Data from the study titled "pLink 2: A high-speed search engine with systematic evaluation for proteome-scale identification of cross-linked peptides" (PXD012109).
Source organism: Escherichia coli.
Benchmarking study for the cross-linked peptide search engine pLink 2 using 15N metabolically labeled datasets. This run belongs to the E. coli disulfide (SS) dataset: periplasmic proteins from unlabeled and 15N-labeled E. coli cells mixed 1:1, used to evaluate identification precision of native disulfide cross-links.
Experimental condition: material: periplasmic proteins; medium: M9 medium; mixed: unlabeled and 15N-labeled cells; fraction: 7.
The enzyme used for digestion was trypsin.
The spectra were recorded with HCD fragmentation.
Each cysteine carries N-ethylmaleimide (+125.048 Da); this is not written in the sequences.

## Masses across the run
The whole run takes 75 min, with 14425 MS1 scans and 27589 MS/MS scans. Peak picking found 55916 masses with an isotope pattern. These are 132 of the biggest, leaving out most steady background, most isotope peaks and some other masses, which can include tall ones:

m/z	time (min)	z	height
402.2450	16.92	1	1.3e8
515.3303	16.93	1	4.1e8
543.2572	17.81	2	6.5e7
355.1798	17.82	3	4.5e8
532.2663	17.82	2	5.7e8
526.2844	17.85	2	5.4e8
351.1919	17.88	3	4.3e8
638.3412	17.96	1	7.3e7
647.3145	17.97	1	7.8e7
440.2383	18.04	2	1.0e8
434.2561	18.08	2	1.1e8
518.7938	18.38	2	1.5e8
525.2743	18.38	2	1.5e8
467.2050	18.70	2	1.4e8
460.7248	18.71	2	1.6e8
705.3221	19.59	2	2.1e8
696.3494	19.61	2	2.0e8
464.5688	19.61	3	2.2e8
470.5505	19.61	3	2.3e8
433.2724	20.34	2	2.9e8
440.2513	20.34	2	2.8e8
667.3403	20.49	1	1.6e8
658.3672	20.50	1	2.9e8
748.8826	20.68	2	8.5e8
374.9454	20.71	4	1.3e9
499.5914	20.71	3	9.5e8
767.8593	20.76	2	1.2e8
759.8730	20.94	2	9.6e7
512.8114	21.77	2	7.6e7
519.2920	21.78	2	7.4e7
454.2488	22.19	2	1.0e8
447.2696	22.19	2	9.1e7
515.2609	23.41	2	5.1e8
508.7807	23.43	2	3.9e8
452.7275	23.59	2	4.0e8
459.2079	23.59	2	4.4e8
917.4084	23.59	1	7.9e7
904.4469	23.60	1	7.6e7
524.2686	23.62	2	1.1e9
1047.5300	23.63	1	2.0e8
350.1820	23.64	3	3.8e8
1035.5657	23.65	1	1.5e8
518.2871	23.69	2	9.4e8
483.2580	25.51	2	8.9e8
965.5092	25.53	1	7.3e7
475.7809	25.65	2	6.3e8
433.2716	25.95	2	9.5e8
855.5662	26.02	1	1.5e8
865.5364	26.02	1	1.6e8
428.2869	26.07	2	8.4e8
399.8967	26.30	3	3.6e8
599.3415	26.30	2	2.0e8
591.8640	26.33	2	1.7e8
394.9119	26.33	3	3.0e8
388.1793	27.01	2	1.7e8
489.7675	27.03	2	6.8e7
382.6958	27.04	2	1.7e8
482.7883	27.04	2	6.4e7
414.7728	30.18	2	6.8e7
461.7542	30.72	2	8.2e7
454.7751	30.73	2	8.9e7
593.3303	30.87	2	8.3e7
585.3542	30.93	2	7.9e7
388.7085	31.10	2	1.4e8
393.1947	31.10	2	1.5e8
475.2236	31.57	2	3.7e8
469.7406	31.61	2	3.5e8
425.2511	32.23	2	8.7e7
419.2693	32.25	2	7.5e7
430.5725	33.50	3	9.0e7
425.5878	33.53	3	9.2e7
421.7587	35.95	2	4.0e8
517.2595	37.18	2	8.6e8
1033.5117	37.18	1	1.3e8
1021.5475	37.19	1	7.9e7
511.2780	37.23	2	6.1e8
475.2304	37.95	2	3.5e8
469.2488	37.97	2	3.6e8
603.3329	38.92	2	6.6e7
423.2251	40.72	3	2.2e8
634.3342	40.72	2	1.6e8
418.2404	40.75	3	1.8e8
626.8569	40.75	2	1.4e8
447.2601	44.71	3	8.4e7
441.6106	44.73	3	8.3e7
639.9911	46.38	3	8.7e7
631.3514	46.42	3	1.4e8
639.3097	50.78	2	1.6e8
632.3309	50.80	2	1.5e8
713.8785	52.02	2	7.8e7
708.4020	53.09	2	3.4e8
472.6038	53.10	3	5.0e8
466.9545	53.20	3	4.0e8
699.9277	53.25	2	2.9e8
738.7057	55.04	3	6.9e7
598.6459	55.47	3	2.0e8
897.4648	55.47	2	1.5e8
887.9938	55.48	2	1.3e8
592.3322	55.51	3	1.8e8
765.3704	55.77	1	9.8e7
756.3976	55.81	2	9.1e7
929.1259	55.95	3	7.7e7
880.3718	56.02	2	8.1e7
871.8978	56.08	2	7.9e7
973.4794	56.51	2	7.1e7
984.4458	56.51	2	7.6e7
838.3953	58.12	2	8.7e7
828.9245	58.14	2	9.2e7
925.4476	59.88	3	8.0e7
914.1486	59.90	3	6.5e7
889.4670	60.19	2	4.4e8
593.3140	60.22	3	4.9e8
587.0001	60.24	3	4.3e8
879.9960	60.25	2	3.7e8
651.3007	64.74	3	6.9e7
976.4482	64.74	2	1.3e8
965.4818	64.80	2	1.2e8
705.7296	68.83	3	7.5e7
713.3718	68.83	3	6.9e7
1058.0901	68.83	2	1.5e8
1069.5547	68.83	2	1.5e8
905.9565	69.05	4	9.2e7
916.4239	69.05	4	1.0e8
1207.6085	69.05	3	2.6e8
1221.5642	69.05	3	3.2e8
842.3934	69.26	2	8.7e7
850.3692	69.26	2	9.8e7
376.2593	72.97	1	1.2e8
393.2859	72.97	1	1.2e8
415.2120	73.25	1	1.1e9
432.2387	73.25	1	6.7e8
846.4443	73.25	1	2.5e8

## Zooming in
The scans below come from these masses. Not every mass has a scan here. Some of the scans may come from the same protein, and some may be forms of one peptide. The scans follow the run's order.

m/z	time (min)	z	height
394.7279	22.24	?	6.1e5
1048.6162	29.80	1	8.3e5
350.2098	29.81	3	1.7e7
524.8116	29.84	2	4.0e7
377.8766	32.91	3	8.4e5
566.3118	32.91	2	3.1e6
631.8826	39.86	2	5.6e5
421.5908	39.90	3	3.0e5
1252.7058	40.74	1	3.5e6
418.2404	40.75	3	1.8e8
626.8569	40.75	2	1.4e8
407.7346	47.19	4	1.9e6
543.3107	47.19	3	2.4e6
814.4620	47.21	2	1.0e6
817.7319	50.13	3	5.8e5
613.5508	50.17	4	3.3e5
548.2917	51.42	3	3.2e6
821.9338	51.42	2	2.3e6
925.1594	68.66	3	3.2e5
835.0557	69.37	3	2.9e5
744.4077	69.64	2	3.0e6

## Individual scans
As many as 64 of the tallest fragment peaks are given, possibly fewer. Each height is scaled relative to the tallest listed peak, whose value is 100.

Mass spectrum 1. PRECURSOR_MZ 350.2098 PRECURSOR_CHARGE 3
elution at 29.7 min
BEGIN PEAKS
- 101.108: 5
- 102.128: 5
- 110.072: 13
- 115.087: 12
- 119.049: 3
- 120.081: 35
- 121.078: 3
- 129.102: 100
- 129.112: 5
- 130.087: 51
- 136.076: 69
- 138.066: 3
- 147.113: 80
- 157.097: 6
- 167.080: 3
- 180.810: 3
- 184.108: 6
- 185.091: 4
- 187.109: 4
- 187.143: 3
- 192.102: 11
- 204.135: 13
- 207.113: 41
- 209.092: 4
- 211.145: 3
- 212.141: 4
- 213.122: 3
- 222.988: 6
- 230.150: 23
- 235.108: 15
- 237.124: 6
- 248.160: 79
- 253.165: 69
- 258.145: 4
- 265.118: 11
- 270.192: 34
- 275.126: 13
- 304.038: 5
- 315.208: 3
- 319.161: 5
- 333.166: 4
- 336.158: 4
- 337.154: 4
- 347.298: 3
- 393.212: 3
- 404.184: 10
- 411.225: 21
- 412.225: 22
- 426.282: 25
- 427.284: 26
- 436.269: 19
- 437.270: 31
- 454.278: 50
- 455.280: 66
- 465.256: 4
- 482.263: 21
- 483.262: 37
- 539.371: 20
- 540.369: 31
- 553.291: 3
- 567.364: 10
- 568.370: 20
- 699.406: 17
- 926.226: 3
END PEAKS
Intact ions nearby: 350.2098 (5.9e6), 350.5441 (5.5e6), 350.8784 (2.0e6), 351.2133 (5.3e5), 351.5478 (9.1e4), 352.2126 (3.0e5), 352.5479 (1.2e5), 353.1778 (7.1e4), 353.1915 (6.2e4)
Explained peaks: 129.102: y1-H2O, 147.113: y1, 248.160: y2, 136.076: imm Y, 253.165: b2-NH3, 130.087: y1-NH3, 454.278: b4, 207.113: internal AY-CO, 270.192: b2, 426.282: a4, 230.150: y2-H2O, 482.263: y4, 411.225: y3, 436.269: b4-H2O, 235.108: internal AY, 265.118: internal YT, 567.364: b5, 237.124: internal YT-CO, 157.097: internal PS-CO, 101.108: imm K, 129.112: imm R, 336.158: internal AYT, 185.091: internal PS, 167.080: internal PS-H2O, 393.212: y3-H2O
Plausible peptides:
1. LRPSIAYTK | 0.99
From: Outer membrane porin F (ompF, P02931)

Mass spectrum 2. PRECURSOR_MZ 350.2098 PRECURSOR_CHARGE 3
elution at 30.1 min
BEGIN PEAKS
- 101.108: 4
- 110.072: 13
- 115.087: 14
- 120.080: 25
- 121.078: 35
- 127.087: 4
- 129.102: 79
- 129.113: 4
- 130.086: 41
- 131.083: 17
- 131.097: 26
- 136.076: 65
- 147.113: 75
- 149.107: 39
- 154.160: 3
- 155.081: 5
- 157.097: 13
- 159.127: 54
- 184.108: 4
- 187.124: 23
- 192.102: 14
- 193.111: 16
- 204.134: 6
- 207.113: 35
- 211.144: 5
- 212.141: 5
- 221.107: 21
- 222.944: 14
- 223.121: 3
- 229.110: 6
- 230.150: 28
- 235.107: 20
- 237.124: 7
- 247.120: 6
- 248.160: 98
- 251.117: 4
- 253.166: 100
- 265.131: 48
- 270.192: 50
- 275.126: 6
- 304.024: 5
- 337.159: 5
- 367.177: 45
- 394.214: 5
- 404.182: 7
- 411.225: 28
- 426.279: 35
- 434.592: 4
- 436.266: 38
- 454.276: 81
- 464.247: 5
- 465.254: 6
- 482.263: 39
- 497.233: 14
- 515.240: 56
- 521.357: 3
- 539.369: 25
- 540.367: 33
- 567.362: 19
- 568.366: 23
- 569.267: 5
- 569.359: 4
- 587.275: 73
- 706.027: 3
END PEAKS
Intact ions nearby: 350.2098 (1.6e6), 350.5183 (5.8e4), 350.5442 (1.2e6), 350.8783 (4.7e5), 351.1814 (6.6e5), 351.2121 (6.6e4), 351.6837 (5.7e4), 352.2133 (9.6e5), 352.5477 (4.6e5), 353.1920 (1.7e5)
The same precursor as scan 1 and at about the same time. Shared peaks include scan 1's b2, b4, b5, y1, y2, y3 and y4.
Explained peaks: 253.166: b2-NH3, 248.160: y2, 454.276: b4, 129.102: y1-H2O, 147.113: y1, 136.076: imm Y, 270.192: b2, 130.086: y1-NH3, 482.263: y4, 436.266: b4-H2O, 426.279: a4, 207.113: internal AY-CO, 411.225: y3, 230.150: y2-H2O, 539.369: a5, 235.107: internal AY, 567.362: b5, 464.247: y4-H2O, 129.113: imm R, 127.087: b2-NH3²⁺, 101.108: imm K
Plausible peptides:
1. LRPSIAYTK | 0.99
From: Outer membrane porin F (ompF, P02931)

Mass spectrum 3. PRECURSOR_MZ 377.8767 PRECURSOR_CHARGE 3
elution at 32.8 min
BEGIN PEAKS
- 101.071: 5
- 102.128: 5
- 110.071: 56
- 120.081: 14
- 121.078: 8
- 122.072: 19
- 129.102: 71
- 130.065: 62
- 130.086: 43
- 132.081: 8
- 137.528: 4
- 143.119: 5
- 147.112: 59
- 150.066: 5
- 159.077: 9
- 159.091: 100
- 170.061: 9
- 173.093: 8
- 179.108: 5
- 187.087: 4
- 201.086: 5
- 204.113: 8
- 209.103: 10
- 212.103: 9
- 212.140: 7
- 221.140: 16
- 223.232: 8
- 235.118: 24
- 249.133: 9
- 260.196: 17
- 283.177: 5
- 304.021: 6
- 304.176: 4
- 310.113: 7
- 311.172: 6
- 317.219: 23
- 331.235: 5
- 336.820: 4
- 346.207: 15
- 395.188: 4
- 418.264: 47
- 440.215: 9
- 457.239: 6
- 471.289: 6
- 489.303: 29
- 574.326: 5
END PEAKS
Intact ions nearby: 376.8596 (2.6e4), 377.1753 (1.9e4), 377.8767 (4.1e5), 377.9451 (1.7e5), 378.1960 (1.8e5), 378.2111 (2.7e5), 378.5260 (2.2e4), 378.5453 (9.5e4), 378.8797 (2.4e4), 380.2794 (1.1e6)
Explained peaks: 159.091: imm W, 129.102: y1-H2O, 147.112: y1, 418.264: y4, 130.086: y1-NH3, 489.303: y5, 317.219: y3, 260.196: y2, 159.077: internal TG, 440.215: b4-NH3, 173.093: internal AT, 311.172: b3-H2O, 471.289: y5-H2O, 457.239: b4, 201.086: internal AE, 101.071: imm Q
Plausible peptides:
1. KAEQWATGLK | 0.99
From: Outer membrane porin F (ompF, P02931)

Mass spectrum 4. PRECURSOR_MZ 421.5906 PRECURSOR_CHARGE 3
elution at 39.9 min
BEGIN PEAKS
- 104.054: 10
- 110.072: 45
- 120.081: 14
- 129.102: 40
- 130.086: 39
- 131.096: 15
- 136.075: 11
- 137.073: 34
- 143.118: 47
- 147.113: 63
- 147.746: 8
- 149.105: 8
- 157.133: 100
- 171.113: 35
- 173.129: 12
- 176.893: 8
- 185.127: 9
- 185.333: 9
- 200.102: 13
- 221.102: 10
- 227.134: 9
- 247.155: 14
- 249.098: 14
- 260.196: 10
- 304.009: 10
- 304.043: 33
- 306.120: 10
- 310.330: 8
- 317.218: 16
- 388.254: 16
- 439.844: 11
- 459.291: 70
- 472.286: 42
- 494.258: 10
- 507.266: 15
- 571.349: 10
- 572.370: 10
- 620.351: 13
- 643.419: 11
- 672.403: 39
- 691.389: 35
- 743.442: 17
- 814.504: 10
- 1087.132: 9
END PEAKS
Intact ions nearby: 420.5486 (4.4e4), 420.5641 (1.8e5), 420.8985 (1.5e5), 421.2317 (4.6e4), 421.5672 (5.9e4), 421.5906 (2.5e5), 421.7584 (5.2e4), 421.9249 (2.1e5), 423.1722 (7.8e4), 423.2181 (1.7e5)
Explained peaks: 157.133: a2, 459.291: y5, 147.113: y1, 143.118: internal GL-CO, 110.072: imm H, 129.102: y1-H2O, 130.086: y1-NH3, 171.113: internal GL, 691.389: b7, 388.254: y4, 317.218: y3, 507.266: b5, 200.102: internal AAG, 620.351: b6, 643.419: y7, 572.370: y6, 260.196: y2, 185.127: b2
Plausible peptides:
1. AIQHGLAIAAGIK | 0.99
From: Cytosol aminopeptidase (pepA, P68768)

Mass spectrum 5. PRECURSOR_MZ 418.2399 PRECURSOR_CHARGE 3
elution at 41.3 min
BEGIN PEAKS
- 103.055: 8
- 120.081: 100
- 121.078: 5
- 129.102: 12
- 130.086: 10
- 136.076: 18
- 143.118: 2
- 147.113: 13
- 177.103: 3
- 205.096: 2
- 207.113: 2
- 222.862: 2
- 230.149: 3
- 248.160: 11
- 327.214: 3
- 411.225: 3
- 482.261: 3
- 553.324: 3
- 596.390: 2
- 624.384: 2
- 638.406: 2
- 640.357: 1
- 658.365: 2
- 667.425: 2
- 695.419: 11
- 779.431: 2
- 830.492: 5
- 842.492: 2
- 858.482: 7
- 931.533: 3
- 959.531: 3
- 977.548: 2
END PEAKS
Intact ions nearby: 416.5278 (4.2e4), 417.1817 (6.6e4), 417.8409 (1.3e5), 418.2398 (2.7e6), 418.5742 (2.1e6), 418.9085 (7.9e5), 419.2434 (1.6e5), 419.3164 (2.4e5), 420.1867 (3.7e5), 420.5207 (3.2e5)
Against scan 1, the neutral mass is about 204.09 Da heavier. Recurring here: scan 1's y1, y2, y3 and y4. Moved by the same mass: scan 1's b4 to 658.365 (b6 here).
Explained peaks: 120.081: imm F, 136.076: imm Y, 147.113: y1, 129.102: y1-H2O, 248.160: y2, 130.086: y1-NH3, 327.214: internal GLR, 553.324: y10²⁺, 177.103: a2, 482.261: y4, 230.149: y2-H2O, 411.225: y3, 658.365: b6, 205.096: b2, 779.431: y7, 842.492: b8, 640.357: b6-H2O
Plausible peptides:
1. FGLRPSIAYTK | 0.99
From: Outer membrane porin F (ompF, P02931)

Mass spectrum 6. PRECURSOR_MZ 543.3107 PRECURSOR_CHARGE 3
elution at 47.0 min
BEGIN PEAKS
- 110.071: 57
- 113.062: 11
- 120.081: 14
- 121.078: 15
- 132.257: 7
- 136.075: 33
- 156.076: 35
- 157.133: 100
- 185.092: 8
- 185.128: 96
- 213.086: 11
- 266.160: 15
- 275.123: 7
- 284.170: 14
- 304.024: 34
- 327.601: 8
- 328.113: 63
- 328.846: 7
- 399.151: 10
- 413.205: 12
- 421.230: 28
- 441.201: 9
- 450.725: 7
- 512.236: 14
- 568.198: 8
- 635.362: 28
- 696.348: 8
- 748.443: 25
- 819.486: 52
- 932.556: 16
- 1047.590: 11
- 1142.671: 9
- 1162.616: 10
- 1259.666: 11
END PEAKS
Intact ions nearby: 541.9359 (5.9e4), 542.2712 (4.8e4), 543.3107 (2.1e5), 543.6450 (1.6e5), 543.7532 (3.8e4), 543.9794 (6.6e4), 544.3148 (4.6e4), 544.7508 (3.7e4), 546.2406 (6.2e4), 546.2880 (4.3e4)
Explained peaks: 157.133: a2, 185.128: b2, 328.113: internal PDD, 110.071: imm H, 819.486: y7, 635.362: y5, 421.230: y3, 748.443: y6, 932.556: y8, 266.160: y2-H2O, 512.236: internal PDDIA, 284.170: y2, 1259.666: y11, 1047.590: y9, 213.086: internal PD, 399.151: internal APDD, 1162.616: y10, 185.092: internal PD-CO, 696.348: b7, 275.123: internal HH
Plausible peptides:
1. IAIAPDDIAITLHHK | 0.99
From: Bifunctional polymyxin resistance protein ArnA (arnA, P77398)

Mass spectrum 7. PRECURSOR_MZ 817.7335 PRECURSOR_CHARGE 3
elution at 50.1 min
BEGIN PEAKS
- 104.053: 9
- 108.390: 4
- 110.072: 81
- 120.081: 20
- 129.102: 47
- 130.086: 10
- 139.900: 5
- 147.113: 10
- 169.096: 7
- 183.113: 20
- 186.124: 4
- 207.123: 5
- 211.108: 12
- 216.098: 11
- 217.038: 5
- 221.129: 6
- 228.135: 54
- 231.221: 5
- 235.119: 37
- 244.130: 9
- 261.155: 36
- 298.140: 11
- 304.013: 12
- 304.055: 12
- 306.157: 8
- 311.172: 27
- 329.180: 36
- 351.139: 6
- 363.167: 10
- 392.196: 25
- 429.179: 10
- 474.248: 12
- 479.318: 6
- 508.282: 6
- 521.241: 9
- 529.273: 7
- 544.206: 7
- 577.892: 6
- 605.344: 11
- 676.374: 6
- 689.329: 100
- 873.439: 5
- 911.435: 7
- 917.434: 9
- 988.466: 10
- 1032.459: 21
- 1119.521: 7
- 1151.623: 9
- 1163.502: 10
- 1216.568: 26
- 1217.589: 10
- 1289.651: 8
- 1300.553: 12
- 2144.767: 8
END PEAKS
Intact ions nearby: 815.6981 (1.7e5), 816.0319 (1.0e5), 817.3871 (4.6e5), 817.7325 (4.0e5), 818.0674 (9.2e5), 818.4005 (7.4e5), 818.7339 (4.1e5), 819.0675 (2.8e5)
Explained peaks: 689.329: y6, 110.072: imm H, 228.135: b2, 129.102: y1-H2O, 235.119: internal PH, 261.155: y2, 329.180: b3, 311.172: b3-H2O, 392.196: y3, 1032.459: y9, 120.081: imm F, 211.108: b2-NH3, 1300.553: y11, 216.098: internal NT, 298.140: internal PAE, 605.344: internal PHASVI, 130.086: y1-NH3, 1163.502: y10, 147.113: y1, 363.167: internal NTF, 429.179: internal PAEM, 988.466: y18²⁺, 1151.623: b11, 104.053: imm M, 917.434: y8, 244.130: y2-NH3, 521.241: y4, 306.157: internal APH, 529.273: b5-H2O, 169.096: internal AP, 207.123: internal PH-CO
Plausible peptides:
1. LNTFAPHASVIHMDIDPAEMNK | 0.99
From: Putative acetolactate synthase isozyme 2 large subunit (ilvG, P0DP89)

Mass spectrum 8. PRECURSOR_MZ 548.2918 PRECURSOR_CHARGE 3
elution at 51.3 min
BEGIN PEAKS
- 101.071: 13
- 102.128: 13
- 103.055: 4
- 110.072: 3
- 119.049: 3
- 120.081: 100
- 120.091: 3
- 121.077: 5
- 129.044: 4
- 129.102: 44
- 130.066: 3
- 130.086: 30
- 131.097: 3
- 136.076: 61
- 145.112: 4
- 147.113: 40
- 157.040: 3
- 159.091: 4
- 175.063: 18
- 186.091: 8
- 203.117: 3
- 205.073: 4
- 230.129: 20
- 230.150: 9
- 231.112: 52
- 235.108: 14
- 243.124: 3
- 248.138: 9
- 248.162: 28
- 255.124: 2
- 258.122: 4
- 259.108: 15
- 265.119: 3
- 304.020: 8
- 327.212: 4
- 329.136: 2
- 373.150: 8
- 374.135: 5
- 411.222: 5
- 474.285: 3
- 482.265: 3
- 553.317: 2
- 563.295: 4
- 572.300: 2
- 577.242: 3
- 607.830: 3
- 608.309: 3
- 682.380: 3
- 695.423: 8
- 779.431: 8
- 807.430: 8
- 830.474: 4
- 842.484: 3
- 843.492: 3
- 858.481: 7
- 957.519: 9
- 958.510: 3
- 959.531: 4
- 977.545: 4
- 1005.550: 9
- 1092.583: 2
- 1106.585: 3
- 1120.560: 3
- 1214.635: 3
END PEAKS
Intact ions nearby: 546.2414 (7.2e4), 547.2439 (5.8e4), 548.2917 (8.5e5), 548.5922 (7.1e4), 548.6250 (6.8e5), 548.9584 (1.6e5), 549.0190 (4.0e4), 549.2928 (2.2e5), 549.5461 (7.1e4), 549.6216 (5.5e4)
Against scan 5, this peptide measures about 390.16 Da heavier. Recurring here: scan 5's y1, y2, y3, y4, y7 and y10²⁺.
Explained peaks: 120.081: imm F, 136.076: imm Y, 129.102: y1-H2O, 147.113: y1, 130.086: y1-NH3, 248.162: y2, 259.108: b2-NH3, 235.108: internal AY, 101.071: a1, 230.150: y2-H2O, 248.138: a2, 373.150: b3-H2O, 779.431: y7, 374.135: b3-NH3, 411.222: y3, 258.122: b2-H2O, 327.212: internal GLR, 482.265: y4, 474.285: internal FGLR, 1214.635: b11-H2O, 608.309: b11-NH3²⁺, 577.242: b5-H2O, 607.830: b11-H2O²⁺, 265.119: internal YT, 682.380: y6, 553.317: y10²⁺, 572.300: b10-H2O²⁺
Plausible peptides:
1. QFDFGLRPSIAYTK | 0.99
From: Outer membrane porin F (ompF, P02931)

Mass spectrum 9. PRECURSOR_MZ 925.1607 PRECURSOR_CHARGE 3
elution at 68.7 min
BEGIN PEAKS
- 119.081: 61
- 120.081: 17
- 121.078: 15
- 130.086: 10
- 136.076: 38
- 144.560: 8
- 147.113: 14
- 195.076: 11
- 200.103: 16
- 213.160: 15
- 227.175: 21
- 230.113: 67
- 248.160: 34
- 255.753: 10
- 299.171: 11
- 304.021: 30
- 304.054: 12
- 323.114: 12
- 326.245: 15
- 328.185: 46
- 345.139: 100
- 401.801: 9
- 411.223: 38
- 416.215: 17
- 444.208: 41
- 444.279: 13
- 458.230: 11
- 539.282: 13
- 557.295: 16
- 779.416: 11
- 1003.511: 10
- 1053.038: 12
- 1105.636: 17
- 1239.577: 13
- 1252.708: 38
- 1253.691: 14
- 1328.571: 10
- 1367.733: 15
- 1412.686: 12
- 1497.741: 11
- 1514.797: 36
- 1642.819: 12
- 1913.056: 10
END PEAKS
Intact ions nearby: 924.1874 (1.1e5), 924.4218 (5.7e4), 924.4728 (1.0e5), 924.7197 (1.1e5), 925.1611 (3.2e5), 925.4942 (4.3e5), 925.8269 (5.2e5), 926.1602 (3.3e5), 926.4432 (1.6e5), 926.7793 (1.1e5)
Relative to scan 8, the neutral mass is about 1130.61 Da heavier. Shared peaks include that scan's y1, y2 and y3.
Explained peaks: 345.139: b3, 230.113: b2, 328.185: internal DVL, 444.208: b4, 1252.708: y11, 411.223: y3, 136.076: imm Y, 1514.797: y13, 248.160: y2, 227.175: internal LL, 1105.636: y10, 416.215: a4, 120.081: imm F, 200.103: internal AQ, 557.295: b5, 1367.733: y12, 213.160: internal VL, 326.245: internal VLL, 147.113: y1, 539.282: b5-H2O, 299.171: internal VAQ, 130.086: y1-NH3
Plausible peptides:
1. TQDVLLVAQYQFDFGLRPSIAYTK | 0.99
From: Outer membrane porin F (ompF, P02931)

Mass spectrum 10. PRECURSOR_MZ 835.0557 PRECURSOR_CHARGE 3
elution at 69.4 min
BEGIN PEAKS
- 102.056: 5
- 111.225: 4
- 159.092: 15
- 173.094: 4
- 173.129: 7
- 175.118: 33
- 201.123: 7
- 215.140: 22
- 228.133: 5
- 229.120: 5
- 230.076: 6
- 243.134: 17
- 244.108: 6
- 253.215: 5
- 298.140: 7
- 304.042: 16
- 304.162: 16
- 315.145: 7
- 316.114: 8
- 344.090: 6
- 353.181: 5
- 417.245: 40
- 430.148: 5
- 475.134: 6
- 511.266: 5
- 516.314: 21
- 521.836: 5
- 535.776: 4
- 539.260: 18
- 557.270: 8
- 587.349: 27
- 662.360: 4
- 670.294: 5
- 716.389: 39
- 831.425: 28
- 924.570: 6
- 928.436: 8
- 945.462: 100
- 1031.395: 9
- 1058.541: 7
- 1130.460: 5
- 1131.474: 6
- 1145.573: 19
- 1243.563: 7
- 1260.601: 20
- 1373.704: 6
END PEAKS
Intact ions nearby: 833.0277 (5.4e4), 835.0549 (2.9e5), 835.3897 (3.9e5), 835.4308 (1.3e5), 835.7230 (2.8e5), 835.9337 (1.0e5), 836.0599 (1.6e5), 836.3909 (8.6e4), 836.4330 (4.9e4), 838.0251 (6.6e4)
Explained peaks: 945.462: y8, 417.245: y3, 716.389: y6, 175.118: y1, 831.425: y7, 587.349: y5, 215.140: a2, 516.314: y4, 1260.601: y11, 1145.573: y10, 539.260: b5-H2O, 243.134: b2, 304.162: y2, 159.092: imm W, 1031.395: b8, 316.114: internal DEA, 557.270: b5, 928.436: y8-NH3, 1058.541: y9, 173.129: internal SI-CO, 201.123: internal SI, 1243.563: b10, 315.145: internal AGW, 344.090: internal CD, 475.134: internal MCD, 244.108: internal GW, 1373.704: y12, 230.076: internal ND, 1131.474: b9 M+1, 670.294: b6-H2O, 1130.460: b9, 228.133: internal IN, 353.181: b4-H2O, 229.120: internal LD, 102.056: a1
Plausible peptides:
1. ELAGWMCDVLDSINDEAVIER | 0.99
From: Serine hydroxymethyltransferase (glyA, Q8XA55)

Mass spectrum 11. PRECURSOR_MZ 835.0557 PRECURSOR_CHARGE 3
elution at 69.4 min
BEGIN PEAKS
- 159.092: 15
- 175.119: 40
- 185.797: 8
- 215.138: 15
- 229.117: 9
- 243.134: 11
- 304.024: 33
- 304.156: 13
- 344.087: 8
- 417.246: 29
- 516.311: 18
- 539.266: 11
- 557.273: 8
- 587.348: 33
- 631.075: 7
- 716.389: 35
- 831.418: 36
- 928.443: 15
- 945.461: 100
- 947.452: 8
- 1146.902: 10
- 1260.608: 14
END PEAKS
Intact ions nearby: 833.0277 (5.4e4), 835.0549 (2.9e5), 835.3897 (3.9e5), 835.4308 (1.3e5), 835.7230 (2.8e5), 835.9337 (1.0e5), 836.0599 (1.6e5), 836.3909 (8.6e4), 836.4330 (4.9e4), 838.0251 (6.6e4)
The same precursor as scan 10 and at about the same time. Recurring here: that scan's y2, y3, y4, y5, y6, y7, y8 and y11.
Explained peaks: 945.461: y8, 175.119: y1, 831.418: y7, 716.389: y6, 587.348: y5, 417.246: y3, 516.311: y4, 159.092: imm W, 928.443: y8-NH3, 215.138: a2, 1260.608: y11, 304.156: y2, 243.134: b2, 539.266: b5-H2O, 229.117: internal LD, 344.087: internal CD, 557.273: b5
Plausible peptides:
1. ELAGWMCDVLDSINDEAVIER | 0.99
From: Serine hydroxymethyltransferase (glyA, Q8XA55)

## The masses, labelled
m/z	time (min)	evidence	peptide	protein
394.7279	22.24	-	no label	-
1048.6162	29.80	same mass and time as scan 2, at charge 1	LRPSIAYTK	ompF
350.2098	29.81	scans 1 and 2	LRPSIAYTK	ompF
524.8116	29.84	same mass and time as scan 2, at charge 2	LRPSIAYTK	ompF
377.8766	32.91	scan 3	KAEQWATGLK	ompF
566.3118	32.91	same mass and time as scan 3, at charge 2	KAEQWATGLK	ompF
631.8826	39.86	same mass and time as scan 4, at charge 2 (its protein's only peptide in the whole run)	AIQHGLAIAAGIK	pepA (rests on one peptide)
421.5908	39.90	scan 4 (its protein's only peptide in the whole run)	AIQHGLAIAAGIK	pepA (rests on one peptide)
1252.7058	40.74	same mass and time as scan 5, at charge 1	FGLRPSIAYTK	ompF
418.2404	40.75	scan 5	FGLRPSIAYTK	ompF
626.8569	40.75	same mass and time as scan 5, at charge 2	FGLRPSIAYTK	ompF
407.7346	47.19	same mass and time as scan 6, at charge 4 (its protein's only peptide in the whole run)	IAIAPDDIAITLHHK	arnA (rests on one peptide)
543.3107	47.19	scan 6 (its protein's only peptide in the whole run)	IAIAPDDIAITLHHK	arnA (rests on one peptide)
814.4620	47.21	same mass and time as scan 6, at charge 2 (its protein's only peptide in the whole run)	IAIAPDDIAITLHHK	arnA (rests on one peptide)
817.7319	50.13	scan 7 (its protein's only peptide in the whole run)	LNTFAPHASVIHMDIDPAEMNK	ilvG (rests on one peptide)
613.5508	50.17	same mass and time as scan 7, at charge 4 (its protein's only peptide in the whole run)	LNTFAPHASVIHMDIDPAEMNK	ilvG (rests on one peptide)
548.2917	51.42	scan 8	QFDFGLRPSIAYTK	ompF
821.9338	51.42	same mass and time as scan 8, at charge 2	QFDFGLRPSIAYTK	ompF
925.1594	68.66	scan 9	TQDVLLVAQYQFDFGLRPSIAYTK	ompF
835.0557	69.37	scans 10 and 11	ELAGWMCDVLDSINDEAVIER	glyA
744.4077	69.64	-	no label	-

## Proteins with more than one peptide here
- Scans 1, 2, 3, 5, 8 and 9: 5 peptides of Outer membrane porin F (ompF, P02931). These scans cover residues 232-241 and 276-299 of its 362 residues.